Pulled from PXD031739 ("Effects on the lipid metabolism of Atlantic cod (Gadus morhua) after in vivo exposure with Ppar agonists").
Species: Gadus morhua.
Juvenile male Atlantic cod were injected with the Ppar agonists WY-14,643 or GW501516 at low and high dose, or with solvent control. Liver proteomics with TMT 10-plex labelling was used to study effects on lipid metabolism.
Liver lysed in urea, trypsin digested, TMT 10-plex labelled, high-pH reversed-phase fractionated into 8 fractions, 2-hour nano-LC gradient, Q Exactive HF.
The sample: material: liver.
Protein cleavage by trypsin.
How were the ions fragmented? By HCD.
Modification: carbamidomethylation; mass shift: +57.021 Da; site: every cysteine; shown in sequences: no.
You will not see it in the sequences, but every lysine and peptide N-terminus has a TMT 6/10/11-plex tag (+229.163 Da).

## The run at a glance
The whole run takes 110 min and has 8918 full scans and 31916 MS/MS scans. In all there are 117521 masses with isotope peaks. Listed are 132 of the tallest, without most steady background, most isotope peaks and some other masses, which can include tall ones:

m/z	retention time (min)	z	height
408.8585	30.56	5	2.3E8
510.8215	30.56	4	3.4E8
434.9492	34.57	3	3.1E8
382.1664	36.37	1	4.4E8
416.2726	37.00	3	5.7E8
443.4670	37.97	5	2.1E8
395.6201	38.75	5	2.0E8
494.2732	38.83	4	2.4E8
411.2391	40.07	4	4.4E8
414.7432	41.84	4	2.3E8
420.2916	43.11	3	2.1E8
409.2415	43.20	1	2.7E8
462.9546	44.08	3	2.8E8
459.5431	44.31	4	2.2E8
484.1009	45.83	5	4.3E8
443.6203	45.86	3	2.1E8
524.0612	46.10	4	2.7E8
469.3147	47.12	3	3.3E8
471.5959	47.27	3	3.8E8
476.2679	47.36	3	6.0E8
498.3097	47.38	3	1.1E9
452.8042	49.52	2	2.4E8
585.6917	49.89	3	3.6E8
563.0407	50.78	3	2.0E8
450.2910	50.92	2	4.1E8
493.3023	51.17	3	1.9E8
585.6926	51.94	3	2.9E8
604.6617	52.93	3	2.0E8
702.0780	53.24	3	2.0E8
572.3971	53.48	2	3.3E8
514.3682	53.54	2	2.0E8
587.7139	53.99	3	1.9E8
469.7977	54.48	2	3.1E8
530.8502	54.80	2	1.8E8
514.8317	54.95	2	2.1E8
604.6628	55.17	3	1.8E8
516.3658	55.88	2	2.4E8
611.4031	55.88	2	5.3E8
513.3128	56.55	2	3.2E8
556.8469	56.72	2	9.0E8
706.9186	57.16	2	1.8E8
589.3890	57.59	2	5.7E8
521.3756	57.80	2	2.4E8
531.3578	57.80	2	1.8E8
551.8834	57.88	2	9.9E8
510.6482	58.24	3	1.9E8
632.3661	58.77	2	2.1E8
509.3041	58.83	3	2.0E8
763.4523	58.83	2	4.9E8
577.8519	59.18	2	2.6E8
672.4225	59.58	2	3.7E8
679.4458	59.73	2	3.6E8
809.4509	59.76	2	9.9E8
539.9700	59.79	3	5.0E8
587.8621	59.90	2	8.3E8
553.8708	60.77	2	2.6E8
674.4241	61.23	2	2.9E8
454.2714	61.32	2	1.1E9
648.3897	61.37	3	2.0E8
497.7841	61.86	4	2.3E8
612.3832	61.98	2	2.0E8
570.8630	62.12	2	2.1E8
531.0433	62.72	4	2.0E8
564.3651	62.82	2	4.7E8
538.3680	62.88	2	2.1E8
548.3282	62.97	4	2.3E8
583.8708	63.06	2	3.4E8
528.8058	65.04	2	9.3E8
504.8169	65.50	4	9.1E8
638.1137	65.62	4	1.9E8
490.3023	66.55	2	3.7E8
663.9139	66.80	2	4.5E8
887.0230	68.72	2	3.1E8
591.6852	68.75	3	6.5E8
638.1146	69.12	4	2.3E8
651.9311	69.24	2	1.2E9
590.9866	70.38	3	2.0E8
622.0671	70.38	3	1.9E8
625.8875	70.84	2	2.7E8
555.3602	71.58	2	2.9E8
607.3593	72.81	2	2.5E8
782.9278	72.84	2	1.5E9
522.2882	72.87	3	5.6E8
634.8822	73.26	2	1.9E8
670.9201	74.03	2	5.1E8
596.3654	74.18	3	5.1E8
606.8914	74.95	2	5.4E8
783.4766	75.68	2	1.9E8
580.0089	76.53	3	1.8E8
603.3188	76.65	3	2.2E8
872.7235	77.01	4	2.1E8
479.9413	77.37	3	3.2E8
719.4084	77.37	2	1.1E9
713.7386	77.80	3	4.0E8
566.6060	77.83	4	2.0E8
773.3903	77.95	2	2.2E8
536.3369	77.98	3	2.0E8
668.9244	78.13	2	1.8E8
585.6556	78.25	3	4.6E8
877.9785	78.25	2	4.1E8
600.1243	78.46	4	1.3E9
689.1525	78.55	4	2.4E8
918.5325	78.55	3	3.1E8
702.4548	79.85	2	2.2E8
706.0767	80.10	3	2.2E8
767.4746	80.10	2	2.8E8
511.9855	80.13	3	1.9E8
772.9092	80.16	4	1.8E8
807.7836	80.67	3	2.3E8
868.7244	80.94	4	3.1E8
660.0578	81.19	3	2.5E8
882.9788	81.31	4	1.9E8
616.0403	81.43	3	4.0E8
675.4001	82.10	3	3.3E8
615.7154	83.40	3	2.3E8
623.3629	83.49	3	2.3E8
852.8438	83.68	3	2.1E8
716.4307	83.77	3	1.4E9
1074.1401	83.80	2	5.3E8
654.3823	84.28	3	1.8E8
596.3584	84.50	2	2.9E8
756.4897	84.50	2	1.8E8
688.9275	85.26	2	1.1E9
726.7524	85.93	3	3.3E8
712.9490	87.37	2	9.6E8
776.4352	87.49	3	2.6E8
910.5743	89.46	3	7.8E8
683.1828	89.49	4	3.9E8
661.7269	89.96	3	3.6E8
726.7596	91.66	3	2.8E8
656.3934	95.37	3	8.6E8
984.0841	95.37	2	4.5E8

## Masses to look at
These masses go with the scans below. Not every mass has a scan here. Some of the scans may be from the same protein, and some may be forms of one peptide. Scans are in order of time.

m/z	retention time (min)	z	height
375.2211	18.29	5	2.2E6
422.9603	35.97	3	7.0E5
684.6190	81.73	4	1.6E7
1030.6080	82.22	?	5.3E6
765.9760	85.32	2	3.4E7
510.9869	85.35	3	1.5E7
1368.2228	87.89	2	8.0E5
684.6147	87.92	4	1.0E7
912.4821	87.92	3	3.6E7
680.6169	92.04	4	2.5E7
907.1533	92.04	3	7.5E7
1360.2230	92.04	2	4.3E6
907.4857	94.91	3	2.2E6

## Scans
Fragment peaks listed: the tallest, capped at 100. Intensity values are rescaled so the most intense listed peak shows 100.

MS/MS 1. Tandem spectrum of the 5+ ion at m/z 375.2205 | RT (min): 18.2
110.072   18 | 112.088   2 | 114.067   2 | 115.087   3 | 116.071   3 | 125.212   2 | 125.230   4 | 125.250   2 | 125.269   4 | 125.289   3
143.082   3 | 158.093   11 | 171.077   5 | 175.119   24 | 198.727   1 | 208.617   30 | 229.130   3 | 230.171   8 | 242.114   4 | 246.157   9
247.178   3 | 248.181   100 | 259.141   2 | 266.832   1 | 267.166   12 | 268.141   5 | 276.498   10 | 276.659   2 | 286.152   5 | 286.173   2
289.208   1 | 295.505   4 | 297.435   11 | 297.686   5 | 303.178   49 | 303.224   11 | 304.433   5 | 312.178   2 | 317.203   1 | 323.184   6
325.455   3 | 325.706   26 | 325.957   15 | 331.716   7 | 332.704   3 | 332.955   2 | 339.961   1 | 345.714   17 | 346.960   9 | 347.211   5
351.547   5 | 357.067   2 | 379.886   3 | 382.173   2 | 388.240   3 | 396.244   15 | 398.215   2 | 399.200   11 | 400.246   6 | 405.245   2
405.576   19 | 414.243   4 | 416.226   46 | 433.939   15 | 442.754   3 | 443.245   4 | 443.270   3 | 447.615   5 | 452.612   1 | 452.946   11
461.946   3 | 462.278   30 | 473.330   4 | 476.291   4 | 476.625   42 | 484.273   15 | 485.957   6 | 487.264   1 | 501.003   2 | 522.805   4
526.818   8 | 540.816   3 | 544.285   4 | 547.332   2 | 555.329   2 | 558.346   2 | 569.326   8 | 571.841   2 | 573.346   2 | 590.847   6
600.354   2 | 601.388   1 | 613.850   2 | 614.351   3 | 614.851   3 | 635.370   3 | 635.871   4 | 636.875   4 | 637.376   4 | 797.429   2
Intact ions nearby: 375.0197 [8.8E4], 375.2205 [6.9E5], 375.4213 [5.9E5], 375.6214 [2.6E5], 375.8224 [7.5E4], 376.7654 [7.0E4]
Call: no confident match

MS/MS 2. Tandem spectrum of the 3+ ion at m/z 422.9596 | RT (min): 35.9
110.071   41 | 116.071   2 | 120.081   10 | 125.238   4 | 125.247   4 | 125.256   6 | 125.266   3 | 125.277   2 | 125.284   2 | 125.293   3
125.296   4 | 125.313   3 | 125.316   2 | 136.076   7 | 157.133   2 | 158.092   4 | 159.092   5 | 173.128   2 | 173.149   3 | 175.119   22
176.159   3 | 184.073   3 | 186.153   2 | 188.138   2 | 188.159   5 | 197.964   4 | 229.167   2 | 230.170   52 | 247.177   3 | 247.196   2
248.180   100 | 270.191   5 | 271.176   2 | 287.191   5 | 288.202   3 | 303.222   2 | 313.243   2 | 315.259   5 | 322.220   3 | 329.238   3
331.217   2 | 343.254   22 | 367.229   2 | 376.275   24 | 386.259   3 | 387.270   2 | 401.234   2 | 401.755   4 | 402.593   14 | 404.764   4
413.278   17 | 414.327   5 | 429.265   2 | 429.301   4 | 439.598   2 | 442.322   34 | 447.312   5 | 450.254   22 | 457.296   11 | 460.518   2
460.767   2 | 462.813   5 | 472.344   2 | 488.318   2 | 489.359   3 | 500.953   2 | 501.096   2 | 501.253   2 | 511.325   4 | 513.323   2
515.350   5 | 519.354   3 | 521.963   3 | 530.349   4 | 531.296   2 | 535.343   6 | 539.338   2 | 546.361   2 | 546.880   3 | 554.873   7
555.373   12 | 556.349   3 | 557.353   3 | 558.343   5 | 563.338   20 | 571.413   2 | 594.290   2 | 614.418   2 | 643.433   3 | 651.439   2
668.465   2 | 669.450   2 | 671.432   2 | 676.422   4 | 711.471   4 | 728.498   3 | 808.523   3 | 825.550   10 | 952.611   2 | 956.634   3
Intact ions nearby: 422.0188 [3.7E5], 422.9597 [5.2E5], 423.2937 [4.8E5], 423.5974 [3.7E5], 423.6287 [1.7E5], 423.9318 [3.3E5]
Call: LVPPVKR - 95%
Ions assigned: 158.09 -> y1-NH3, 175.12 -> y1, 230.17 -> whole tag, 315.26 -> a1, 343.25 -> b1, 404.76 -> y5-NH3²⁺, 413.28 -> y5²⁺, 414.33 -> a2, 442.32 -> b2, 462.81 -> y6²⁺, 515.35 -> y2-NH3, 546.88 -> b6²⁺, 614.42 -> y3-NH3, 651.44 -> int. PPVK, 711.47 -> y4-NH3, 728.50 -> y4, 808.52 -> y5-NH3, 825.55 -> y5

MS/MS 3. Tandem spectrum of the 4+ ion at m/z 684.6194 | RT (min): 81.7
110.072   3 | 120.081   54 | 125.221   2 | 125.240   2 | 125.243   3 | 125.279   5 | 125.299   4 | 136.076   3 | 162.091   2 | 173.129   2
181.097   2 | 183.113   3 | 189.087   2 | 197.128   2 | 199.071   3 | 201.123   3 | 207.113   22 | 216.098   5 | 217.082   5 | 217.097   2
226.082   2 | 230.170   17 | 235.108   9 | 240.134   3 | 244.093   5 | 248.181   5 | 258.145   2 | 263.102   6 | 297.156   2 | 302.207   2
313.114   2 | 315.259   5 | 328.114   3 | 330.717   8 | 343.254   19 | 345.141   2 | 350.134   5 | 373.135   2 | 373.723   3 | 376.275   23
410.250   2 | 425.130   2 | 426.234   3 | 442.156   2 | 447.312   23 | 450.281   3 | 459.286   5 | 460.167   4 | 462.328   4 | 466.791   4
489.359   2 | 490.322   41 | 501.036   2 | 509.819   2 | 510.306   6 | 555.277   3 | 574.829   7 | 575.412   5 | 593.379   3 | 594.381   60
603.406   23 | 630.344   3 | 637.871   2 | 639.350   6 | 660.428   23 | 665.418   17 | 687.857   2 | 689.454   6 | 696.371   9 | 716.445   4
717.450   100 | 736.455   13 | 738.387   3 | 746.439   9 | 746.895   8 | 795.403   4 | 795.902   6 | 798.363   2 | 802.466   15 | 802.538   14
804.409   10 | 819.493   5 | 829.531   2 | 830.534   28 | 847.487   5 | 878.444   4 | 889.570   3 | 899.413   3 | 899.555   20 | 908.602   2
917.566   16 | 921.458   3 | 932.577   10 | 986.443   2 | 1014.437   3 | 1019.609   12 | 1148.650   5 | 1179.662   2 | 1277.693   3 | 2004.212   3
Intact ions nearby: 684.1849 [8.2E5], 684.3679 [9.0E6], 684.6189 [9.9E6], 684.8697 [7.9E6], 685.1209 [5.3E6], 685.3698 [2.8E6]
Call: LFIGGLSFDTNEESLM[Oxidation]AAFAK - 90%
Ions assigned: 120.08 -> immonium F, 173.13 -> int. LS-CO, 183.11 -> int. LS-H2O, 189.09 -> int. DT-CO, 199.07 -> int. DT-H2O, 201.12 -> int. LS, 207.11 -> int. SF-CO, 216.10 -> int. TN, 217.08 -> int. DT, 217.10 -> int. SF-H2O, 226.08 -> int. NE-H2O, 230.17 -> whole tag, 235.11 -> int. SF, 240.13 -> int. GLS-H2O, 244.09 -> int. NE, 258.15 -> int. GLS, 263.10 -> int. FD, 315.26 -> a1, 343.25 -> b1, 345.14 -> int. TNE, 350.13 -> int. SFD, 373.14 -> int. NEE, 376.28 -> y1, 447.31 -> y2, 460.17 -> int. DTNE, 462.33 -> a2, 490.32 -> b2, 575.41 -> a3, 594.38 -> y3, 603.41 -> b3, 660.43 -> b4, 665.42 -> y4, 689.45 -> a5, 717.45 -> b5, 736.46 -> y5, 802.54 -> a6, 819.49 -> y6-CH4SO, 830.53 -> b6, 889.57 -> a7, 899.56 -> b7-H2O, 917.57 -> b7, 932.58 -> y7-CH4SO, 1019.61 -> y8-CH4SO, 1148.65 -> y9-CH4SO, 1179.66 -> b9, 1277.69 -> y10-CH4SO

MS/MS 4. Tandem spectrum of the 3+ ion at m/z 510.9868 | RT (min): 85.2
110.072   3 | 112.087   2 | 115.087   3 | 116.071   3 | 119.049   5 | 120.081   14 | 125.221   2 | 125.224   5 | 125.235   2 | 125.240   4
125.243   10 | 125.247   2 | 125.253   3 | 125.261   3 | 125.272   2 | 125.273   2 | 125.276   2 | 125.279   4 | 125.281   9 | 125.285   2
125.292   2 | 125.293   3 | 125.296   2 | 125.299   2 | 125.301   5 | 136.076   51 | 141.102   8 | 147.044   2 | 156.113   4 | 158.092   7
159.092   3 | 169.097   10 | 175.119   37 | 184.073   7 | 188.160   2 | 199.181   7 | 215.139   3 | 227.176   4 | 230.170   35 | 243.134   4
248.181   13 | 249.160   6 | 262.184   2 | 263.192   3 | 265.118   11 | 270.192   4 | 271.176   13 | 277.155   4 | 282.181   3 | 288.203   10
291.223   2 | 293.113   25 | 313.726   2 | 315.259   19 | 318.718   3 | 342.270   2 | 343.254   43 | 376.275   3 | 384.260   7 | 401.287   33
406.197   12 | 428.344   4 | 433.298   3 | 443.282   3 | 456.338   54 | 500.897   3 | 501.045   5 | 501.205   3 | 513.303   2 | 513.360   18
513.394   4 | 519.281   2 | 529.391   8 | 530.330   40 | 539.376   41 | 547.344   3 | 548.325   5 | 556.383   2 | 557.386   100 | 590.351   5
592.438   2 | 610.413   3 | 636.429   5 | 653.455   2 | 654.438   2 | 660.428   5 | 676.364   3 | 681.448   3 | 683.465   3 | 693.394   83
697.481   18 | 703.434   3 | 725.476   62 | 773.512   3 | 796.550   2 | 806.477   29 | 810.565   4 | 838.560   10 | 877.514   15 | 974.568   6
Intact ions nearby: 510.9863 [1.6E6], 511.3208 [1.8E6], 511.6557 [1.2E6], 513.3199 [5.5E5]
Call: ILTPAIYELLR - 99%
Ions assigned: 112.09 -> immonium R-NH3, 136.08 -> immonium Y, 141.10 -> int. PA-CO, 158.09 -> y1-NH3, 169.10 -> int. PA, 175.12 -> y1, 199.18 -> int. LL-CO, 215.14 -> int. LT, 227.18 -> int. LL, 230.17 -> whole tag, 243.13 -> int. EL, 249.16 -> int. IY-CO, 265.12 -> int. YE-CO, 270.19 -> y2-H2O, 271.18 -> y2-NH3, 277.16 -> int. IY, 282.18 -> int. PAI, 288.20 -> y2, 293.11 -> int. YE, 315.26 -> a1, 343.25 -> b1, 384.26 -> y3-NH3, 401.29 -> y3, 406.20 -> int. IYE, 428.34 -> a2, 456.34 -> b2, 513.30 -> y4-NH3, 519.28 -> int. IYEL, 529.39 -> a3, 530.33 -> y4, 539.38 -> b3-H2O, 557.39 -> b3, 636.43 -> b4-H2O, 654.44 -> b4, 676.36 -> y5-NH3, 693.39 -> y5, 697.48 -> a5, 725.48 -> b5, 806.48 -> y6, 810.57 -> a6, 838.56 -> b6, 877.51 -> y7, 974.57 -> y8

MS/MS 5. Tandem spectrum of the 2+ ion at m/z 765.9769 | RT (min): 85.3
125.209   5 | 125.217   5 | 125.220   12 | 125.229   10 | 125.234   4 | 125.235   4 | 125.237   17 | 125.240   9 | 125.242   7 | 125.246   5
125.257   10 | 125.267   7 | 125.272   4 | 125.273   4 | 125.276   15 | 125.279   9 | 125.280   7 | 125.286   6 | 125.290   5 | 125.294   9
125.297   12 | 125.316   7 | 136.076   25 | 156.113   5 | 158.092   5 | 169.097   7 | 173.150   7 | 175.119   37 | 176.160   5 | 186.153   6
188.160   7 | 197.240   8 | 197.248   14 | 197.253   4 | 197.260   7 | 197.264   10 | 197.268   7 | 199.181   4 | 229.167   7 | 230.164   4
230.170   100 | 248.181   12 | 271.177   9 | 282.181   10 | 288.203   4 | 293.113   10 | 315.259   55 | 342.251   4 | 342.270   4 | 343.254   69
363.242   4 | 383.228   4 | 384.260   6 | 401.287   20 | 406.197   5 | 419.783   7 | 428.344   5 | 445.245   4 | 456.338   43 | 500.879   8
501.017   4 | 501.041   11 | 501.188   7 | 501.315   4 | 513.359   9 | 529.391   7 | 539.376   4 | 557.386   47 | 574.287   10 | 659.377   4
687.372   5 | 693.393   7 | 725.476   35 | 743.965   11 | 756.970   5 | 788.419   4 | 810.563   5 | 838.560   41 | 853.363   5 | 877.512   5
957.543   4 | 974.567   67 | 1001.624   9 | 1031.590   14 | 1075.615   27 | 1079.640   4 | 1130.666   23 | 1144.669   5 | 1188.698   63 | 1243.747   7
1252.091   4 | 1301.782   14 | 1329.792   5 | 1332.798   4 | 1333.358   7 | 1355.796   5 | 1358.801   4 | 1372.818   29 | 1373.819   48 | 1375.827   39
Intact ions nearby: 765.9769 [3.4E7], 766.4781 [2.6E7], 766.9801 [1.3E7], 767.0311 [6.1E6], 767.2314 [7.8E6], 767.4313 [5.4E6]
Same neutral mass as scan 4, at another charge and at about the same time. Shared peaks include that scan's b5, b6, y1, y2, y3, y5, y7 and y8.
Call: ILTPAIYELLR - 99%
Ions assigned: 136.08 -> immonium Y, 158.09 -> y1-NH3, 169.10 -> int. PA, 175.12 -> y1, 230.17 -> whole tag, 271.18 -> y2-NH3, 282.18 -> int. PAI, 288.20 -> y2, 293.11 -> int. YE, 315.26 -> a1, 343.25 -> b1, 383.23 -> int. LTPA, 384.26 -> y3-NH3, 401.29 -> y3, 406.20 -> int. IYE, 428.34 -> a2, 445.25 -> int. PAIY, 456.34 -> b2, 529.39 -> a3, 539.38 -> b3-H2O, 557.39 -> b3, 574.29 -> int. PAIYE, 687.37 -> int. PAIYEL, 693.39 -> y5, 725.48 -> b5, 756.97 -> p-H2O²⁺, 810.56 -> a6, 838.56 -> b6, 877.51 -> y7, 957.54 -> y8-NH3, 974.57 -> y8, 1001.62 -> b7, 1075.62 -> y9, 1130.67 -> b8, 1188.70 -> y10, 1243.75 -> b9

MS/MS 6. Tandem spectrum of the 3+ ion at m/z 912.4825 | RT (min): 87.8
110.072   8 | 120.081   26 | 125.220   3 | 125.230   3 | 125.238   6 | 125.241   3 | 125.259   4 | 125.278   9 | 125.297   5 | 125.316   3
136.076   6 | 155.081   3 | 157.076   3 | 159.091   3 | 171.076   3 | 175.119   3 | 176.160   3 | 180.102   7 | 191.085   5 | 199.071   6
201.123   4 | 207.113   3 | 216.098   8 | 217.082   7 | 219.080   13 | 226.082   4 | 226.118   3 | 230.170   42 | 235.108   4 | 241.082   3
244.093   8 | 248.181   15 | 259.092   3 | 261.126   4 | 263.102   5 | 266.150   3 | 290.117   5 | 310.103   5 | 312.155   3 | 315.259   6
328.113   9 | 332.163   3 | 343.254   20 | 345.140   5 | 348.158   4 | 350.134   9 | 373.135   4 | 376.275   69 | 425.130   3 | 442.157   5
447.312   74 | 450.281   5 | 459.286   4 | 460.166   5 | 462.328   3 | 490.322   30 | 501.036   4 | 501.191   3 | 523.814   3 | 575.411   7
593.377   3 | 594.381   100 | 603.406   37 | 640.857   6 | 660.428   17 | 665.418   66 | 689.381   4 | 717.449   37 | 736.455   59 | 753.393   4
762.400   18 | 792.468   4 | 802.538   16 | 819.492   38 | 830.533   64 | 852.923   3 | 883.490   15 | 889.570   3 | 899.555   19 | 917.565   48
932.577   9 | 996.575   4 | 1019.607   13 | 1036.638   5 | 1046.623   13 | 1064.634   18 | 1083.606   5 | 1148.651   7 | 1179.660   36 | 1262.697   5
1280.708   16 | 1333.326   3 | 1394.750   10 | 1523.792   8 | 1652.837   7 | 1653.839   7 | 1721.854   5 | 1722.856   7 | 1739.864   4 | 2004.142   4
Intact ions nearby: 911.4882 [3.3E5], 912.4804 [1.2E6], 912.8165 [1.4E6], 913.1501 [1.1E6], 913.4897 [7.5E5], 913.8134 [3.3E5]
The same neutral mass as scan 3, in a different charge state, but 6 min later. Shared peaks include scan 3's b6, b7, b9, y1, y2, y3, y4 and y5.
Call: LFIGGLSFDTNEESLM[Oxidation]AAFAK - 99%
Ions assigned: 120.08 -> immonium F, 191.09 -> int. M[Oxidation]A-CO, 199.07 -> int. DT-H2O, 201.12 -> int. LS, 207.11 -> int. SF-CO, 216.10 -> int. TN, 217.08 -> int. DT, 219.08 -> int. M[Oxidation]A, 226.08 -> int. NE-H2O, 230.17 -> whole tag, 235.11 -> int. SF, 241.08 -> int. EE-H2O, 244.09 -> int. NE, 259.09 -> int. EE, 261.13 -> int. LM[Oxidation], 263.10 -> int. FD, 290.12 -> int. M[Oxidation]AA, 315.26 -> a1, 332.16 -> int. LM[Oxidation]A, 343.25 -> b1, 345.14 -> int. TNE, 348.16 -> int. SLM[Oxidation], 350.13 -> int. SFD, 373.14 -> int. NEE, 376.28 -> y1, 447.31 -> y2, 460.17 -> int. DTNE, 462.33 -> a2, 490.32 -> b2, 575.41 -> a3, 594.38 -> y3, 603.41 -> b3, 660.43 -> b4, 665.42 -> y4, 717.45 -> b5, 736.46 -> y5, 802.54 -> a6, 819.49 -> y6-CH4SO, 830.53 -> b6, 883.49 -> y6, 889.57 -> a7, 899.56 -> b7-H2O, 917.57 -> b7, 932.58 -> y7-CH4SO, 996.58 -> y7, 1019.61 -> y8-CH4SO, 1036.64 -> a8, 1046.62 -> b8-H2O, 1064.63 -> b8, 1083.61 -> y8, 1148.65 -> y9-CH4SO, 1179.66 -> b9, 1262.70 -> b10-H2O, 1280.71 -> b10, 1394.75 -> b11, 1523.79 -> b12, 1652.84 -> b13, 1653.84 -> b13 M+1, 1721.85 -> b14-H2O, 1722.86 -> b14-NH3, 1739.86 -> b14

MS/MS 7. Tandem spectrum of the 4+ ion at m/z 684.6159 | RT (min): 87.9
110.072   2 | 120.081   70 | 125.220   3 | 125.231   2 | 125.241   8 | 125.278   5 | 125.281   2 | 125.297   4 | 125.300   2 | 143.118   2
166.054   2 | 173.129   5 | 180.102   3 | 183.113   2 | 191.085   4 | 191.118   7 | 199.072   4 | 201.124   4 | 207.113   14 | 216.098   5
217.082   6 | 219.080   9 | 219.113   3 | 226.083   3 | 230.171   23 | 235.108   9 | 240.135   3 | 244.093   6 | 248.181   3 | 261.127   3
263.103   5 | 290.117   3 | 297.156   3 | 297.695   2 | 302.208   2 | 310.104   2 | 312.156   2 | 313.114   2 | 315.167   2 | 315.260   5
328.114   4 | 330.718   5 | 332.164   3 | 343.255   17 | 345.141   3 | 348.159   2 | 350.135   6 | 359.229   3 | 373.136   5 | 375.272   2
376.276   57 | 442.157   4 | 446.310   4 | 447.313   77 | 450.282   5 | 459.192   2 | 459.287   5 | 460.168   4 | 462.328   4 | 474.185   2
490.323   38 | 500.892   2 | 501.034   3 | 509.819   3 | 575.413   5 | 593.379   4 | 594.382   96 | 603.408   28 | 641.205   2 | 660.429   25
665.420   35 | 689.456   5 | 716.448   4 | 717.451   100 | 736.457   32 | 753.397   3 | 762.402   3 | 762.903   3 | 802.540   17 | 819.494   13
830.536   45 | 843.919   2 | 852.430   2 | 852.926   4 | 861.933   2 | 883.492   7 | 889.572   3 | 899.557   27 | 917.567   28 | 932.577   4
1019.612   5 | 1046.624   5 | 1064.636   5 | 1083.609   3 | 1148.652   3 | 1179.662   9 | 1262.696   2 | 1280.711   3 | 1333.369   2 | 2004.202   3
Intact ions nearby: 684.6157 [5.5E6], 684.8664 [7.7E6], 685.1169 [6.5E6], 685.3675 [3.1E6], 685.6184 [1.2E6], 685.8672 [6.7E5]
The same neutral mass as scan 6, in a different charge state and at about the same time. Shared peaks include scan 6's b10, y1, y2, y3, y4, y5, y6 and y8.
Call: LFIGGLSFDTNEESLM[Oxidation]AAFAK - 99%
Ions assigned: 120.08 -> immonium F, 173.13 -> int. LS-CO, 183.11 -> int. LS-H2O, 191.09 -> int. M[Oxidation]A-CO, 191.12 -> int. AF-CO, 199.07 -> int. DT-H2O, 201.12 -> int. LS, 207.11 -> int. SF-CO, 216.10 -> int. TN, 217.08 -> int. DT, 219.08 -> int. M[Oxidation]A, 219.11 -> int. AF, 226.08 -> int. NE-H2O, 230.17 -> whole tag, 235.11 -> int. SF, 244.09 -> int. NE, 261.13 -> int. LM[Oxidation], 263.10 -> int. FD, 290.12 -> int. M[Oxidation]AA, 297.70 -> y3²⁺, 315.17 -> int. GGLS, 315.26 -> a1, 332.16 -> int. LM[Oxidation]A, 343.26 -> b1, 345.14 -> int. TNE, 348.16 -> int. SLM[Oxidation], 350.14 -> int. SFD, 373.14 -> int. NEE, 376.28 -> y1, 447.31 -> y2, 460.17 -> int. DTNE, 462.33 -> a2, 474.19 -> int. TNEE, 490.32 -> b2, 575.41 -> a3, 594.38 -> y3, 603.41 -> b3, 660.43 -> b4, 665.42 -> y4, 689.46 -> a5, 717.45 -> b5, 736.46 -> y5, 802.54 -> a6, 819.49 -> y6-CH4SO, 830.54 -> b6, 883.49 -> y6, 889.57 -> a7, 899.56 -> b7-H2O, 917.57 -> b7, 932.58 -> y7-CH4SO, 1019.61 -> y8-CH4SO, 1046.62 -> b8-H2O, 1064.64 -> b8, 1083.61 -> y8, 1148.65 -> y9-CH4SO, 1179.66 -> b9, 1262.70 -> b10-H2O, 1280.71 -> b10

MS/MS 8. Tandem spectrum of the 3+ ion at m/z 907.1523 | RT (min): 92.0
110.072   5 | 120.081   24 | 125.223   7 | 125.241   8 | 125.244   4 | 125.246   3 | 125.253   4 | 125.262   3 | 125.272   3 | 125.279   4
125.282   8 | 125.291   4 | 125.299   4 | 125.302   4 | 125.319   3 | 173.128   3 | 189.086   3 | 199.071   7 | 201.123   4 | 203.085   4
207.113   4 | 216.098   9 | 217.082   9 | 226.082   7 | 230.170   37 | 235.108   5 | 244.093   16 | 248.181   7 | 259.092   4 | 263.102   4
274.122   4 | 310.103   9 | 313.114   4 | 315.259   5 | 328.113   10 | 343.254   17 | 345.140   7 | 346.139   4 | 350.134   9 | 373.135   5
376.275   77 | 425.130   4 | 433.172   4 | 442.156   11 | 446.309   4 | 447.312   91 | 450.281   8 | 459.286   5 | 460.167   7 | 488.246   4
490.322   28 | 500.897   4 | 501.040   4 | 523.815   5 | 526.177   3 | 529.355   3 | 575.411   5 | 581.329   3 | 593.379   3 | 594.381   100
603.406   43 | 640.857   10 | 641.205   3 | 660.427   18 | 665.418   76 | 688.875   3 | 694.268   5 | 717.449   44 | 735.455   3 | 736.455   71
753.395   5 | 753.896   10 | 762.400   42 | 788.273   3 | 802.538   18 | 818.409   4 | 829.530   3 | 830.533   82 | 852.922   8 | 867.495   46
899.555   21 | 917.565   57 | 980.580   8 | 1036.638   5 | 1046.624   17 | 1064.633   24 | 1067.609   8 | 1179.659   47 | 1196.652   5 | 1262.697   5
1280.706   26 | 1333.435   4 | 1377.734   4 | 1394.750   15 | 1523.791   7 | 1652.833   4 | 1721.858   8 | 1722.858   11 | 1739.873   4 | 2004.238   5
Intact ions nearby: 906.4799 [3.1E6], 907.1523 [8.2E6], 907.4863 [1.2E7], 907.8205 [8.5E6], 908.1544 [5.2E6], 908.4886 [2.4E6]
Against scan 6, this peptide measures about 15.99 Da lighter. Recurring here: that scan's b12, b13, b14, y1, y2, y3, y4 and y5. Shifted by that mass: that scan's y6 to 867.50, y7 to 980.58, y8 to 1067.61.
Call: LFIGGLSFDTNEESLMAAFAK - 99%
Ions assigned: 120.08 -> immonium F, 173.13 -> int. LS-CO, 189.09 -> int. DT-CO, 199.07 -> int. DT-H2O, 201.12 -> int. LS, 203.09 -> int. MA, 207.11 -> int. SF-CO, 216.10 -> int. TN, 217.08 -> int. DT, 226.08 -> int. NE-H2O, 230.17 -> whole tag, 235.11 -> int. SF, 244.09 -> int. NE, 259.09 -> int. EE, 263.10 -> int. FD, 274.12 -> int. MAA, 315.26 -> a1, 343.25 -> b1, 345.14 -> int. TNE, 350.13 -> int. SFD, 373.14 -> int. NEE, 376.28 -> y1, 447.31 -> y2, 460.17 -> int. DTNE, 490.32 -> b2, 575.41 -> a3, 594.38 -> y3, 603.41 -> b3, 660.43 -> b4, 665.42 -> y4, 717.45 -> b5, 736.46 -> y5, 802.54 -> a6, 830.53 -> b6, 867.50 -> y6, 899.56 -> b7-H2O, 917.57 -> b7, 980.58 -> y7, 1036.64 -> a8, 1046.62 -> b8-H2O, 1064.63 -> b8, 1067.61 -> y8, 1179.66 -> b9, 1196.65 -> y9, 1262.70 -> b10-H2O, 1280.71 -> b10, 1377.73 -> b11-NH3, 1394.75 -> b11, 1523.79 -> b12, 1652.83 -> b13, 1721.86 -> b14-H2O, 1722.86 -> b14-H2O M+1, 1739.87 -> b14

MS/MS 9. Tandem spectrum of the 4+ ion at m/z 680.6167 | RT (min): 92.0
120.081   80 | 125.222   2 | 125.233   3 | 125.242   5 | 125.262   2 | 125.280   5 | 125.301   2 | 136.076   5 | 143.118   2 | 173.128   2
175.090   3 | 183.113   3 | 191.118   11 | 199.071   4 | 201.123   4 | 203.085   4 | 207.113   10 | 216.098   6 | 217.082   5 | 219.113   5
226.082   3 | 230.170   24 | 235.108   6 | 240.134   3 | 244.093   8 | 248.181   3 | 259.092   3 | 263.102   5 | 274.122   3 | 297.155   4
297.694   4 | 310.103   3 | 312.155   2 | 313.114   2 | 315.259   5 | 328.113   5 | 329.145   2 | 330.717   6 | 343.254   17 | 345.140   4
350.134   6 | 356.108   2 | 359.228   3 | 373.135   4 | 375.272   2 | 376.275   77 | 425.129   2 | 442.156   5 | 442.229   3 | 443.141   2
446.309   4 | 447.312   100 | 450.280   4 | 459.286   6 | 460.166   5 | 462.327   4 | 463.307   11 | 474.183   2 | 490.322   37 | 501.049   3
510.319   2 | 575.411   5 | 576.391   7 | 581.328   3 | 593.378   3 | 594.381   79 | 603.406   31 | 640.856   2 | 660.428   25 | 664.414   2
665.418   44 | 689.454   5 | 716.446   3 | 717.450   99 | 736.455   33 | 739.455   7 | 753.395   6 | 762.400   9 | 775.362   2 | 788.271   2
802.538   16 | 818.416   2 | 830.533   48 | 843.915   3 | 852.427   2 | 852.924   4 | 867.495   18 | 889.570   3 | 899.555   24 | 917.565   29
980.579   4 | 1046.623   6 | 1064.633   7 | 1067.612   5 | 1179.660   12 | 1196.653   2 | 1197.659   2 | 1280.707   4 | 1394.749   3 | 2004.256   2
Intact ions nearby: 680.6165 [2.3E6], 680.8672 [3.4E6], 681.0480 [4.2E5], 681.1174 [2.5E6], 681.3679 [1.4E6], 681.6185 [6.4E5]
The same neutral mass as scan 8, at another charge and at about the same time. The peaks in common include that scan's y2, y3, y4, y5, y6, y7, y8 and y9.
Call: LFIGGLSFDTNEESLMAAFAK - 99%
Ions assigned: 120.08 -> immonium F, 173.13 -> int. LS-CO, 175.09 -> int. MA-CO, 183.11 -> int. LS-H2O, 191.12 -> int. AF-CO, 199.07 -> int. DT-H2O, 201.12 -> int. LS, 203.09 -> int. MA, 207.11 -> int. SF-CO, 216.10 -> int. TN, 217.08 -> int. DT, 219.11 -> int. AF, 226.08 -> int. NE-H2O, 230.17 -> whole tag, 235.11 -> int. SF, 244.09 -> int. NE, 259.09 -> int. EE, 263.10 -> int. FD, 274.12 -> int. MAA, 297.69 -> y3²⁺, 315.26 -> a1, 343.25 -> b1, 345.14 -> int. TNE, 350.13 -> int. SFD, 373.14 -> int. NEE, 376.28 -> y1, 447.31 -> y2, 460.17 -> int. DTNE, 462.33 -> a2, 474.18 -> int. TNEE, 490.32 -> b2, 575.41 -> a3, 594.38 -> y3, 603.41 -> b3, 660.43 -> b4, 665.42 -> y4, 689.45 -> a5, 717.45 -> b5, 736.46 -> y5, 802.54 -> a6, 830.53 -> b6, 867.50 -> y6, 889.57 -> a7, 899.56 -> b7-H2O, 917.57 -> b7, 980.58 -> y7, 1046.62 -> b8-H2O, 1064.63 -> b8, 1067.61 -> y8, 1179.66 -> b9, 1196.65 -> y9, 1197.66 -> y9 M+1, 1280.71 -> b10, 1394.75 -> b11

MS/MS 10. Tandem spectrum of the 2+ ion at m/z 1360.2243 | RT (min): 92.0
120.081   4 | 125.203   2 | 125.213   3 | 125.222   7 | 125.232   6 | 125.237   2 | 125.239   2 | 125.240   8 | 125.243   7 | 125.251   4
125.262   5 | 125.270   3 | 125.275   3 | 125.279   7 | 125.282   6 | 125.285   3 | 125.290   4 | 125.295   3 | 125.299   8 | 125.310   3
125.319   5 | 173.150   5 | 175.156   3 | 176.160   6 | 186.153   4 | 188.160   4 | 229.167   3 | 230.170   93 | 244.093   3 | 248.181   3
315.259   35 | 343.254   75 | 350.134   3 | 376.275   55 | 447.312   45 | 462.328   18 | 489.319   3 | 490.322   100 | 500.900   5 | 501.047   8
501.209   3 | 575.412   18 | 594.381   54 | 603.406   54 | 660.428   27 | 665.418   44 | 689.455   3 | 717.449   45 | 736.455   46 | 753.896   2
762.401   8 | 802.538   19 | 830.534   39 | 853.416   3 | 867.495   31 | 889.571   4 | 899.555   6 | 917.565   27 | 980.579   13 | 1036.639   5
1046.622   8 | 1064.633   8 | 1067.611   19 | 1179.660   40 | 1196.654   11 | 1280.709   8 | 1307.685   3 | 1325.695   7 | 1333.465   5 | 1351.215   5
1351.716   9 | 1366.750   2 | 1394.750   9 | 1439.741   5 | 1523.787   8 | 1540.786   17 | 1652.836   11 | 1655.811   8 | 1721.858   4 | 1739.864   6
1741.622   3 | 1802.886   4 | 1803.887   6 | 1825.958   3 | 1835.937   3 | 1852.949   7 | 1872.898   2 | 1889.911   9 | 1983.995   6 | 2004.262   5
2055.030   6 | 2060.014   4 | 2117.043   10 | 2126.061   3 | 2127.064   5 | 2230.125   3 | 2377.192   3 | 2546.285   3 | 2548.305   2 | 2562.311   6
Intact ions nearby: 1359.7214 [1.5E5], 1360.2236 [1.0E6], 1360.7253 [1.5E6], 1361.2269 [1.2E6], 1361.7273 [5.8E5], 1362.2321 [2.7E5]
The same neutral mass as scan 8, in a different charge state and at about the same time. The peaks in common include scan 8's y2, y3, y4, y5, y6, y7, y8 and y9.
Call: LFIGGLSFDTNEESLMAAFAK - 99%
Ions assigned: 120.08 -> immonium F, 230.17 -> whole tag, 244.09 -> int. NE, 315.26 -> a1, 343.25 -> b1, 350.13 -> int. SFD, 376.28 -> y1, 447.31 -> y2, 462.33 -> a2, 490.32 -> b2, 575.41 -> a3, 594.38 -> y3, 603.41 -> b3, 660.43 -> b4, 665.42 -> y4, 689.46 -> a5, 717.45 -> b5, 736.46 -> y5, 802.54 -> a6, 830.53 -> b6, 867.50 -> y6, 889.57 -> a7, 899.56 -> b7-H2O, 917.57 -> b7, 980.58 -> y7, 1036.64 -> a8, 1046.62 -> b8-H2O, 1064.63 -> b8, 1067.61 -> y8, 1179.66 -> b9, 1196.65 -> y9, 1280.71 -> b10, 1307.69 -> y10-H2O, 1325.70 -> y10, 1351.22 -> p-H2O²⁺, 1351.72 -> p-NH3²⁺, 1366.75 -> a11, 1394.75 -> b11, 1439.74 -> y11, 1523.79 -> b12, 1540.79 -> y12, 1652.84 -> b13, 1655.81 -> y13, 1721.86 -> b14-H2O, 1739.86 -> b14, 1802.89 -> y14, 1803.89 -> y14 M+1, 1835.94 -> b15-NH3, 1852.95 -> b15, 1872.90 -> y15-NH3, 1889.91 -> y15, 1984.00 -> b16, 2055.03 -> b17, 2060.01 -> y17, 2117.04 -> y18, 2126.06 -> b18, 2127.06 -> b18 M+1, 2230.13 -> y19, 2377.19 -> y20

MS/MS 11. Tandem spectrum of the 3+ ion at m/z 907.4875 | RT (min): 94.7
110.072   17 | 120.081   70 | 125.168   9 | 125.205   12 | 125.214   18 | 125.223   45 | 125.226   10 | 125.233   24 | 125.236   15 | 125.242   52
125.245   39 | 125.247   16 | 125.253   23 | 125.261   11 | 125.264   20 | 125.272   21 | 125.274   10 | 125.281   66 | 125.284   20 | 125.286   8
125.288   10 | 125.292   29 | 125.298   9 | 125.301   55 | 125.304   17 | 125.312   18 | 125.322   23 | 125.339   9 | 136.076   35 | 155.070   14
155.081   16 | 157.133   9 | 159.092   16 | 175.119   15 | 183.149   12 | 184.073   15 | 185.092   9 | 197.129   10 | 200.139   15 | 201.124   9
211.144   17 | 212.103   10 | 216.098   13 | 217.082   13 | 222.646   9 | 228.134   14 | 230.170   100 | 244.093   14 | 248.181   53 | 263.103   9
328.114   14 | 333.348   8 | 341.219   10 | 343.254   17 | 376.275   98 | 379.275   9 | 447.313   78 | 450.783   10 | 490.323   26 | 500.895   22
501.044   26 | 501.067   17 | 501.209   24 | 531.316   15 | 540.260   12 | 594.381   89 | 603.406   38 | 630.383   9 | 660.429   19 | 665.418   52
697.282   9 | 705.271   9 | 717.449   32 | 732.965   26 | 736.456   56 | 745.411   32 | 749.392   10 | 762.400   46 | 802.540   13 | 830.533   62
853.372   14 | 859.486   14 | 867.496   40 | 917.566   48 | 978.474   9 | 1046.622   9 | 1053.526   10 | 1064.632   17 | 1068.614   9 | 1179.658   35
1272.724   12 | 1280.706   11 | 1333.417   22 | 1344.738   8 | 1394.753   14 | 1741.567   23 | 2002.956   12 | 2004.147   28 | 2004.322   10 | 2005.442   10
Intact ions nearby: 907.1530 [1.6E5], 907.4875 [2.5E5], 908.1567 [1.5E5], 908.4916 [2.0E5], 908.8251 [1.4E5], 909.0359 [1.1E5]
Call: LFIGGLSFDTNEESLMAAFAK with an M+1 precursor - 99%
Ions assigned: 120.08 -> immonium F, 228.13 -> int. IGG, 230.17 -> whole tag, 341.22 -> int. IGGL, 343.25 -> b1, 376.28 -> y1, 447.31 -> y2, 490.32 -> b2, 594.38 -> y3, 603.41 -> b3, 660.43 -> b4, 665.42 -> y4, 717.45 -> b5, 736.46 -> y5, 802.54 -> a6, 830.53 -> b6, 867.50 -> y6, 917.57 -> b7, 1046.62 -> b8-H2O, 1064.63 -> b8, 1179.66 -> b9, 1280.71 -> b10, 1394.75 -> b11

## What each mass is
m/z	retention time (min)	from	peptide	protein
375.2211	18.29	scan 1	unknown	-
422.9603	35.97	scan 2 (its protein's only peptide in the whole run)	LVPPVKR	zmat2 (rests on one peptide)
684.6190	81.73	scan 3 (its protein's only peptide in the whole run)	LFIGGLSFDTNEESLM[Oxidation]AAFAK	RRM domain-containing protein (A0A8C5BEY0) (rests on one peptide)
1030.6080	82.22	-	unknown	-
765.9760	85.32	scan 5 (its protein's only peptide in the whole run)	ILTPAIYELLR	CKB (rests on one peptide)
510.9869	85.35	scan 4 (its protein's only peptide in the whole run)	ILTPAIYELLR	CKB (rests on one peptide)
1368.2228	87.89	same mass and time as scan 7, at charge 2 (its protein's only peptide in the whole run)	LFIGGLSFDTNEESLM[Oxidation]AAFAK	RRM domain-containing protein (A0A8C5BEY0) (rests on one peptide)
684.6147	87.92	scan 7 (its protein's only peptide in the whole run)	LFIGGLSFDTNEESLM[Oxidation]AAFAK	RRM domain-containing protein (A0A8C5BEY0) (rests on one peptide)
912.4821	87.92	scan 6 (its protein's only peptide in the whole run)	LFIGGLSFDTNEESLM[Oxidation]AAFAK	RRM domain-containing protein (A0A8C5BEY0) (rests on one peptide)
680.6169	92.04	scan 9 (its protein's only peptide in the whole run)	LFIGGLSFDTNEESLMAAFAK	RRM domain-containing protein (A0A8C5BEY0) (rests on one peptide)
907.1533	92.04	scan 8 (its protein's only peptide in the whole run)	LFIGGLSFDTNEESLMAAFAK	RRM domain-containing protein (A0A8C5BEY0) (rests on one peptide)
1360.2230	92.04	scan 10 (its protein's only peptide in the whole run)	LFIGGLSFDTNEESLMAAFAK	RRM domain-containing protein (A0A8C5BEY0) (rests on one peptide)
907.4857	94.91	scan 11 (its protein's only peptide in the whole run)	LFIGGLSFDTNEESLMAAFAK with an M+1 precursor	RRM domain-containing protein (A0A8C5BEY0) (rests on one peptide)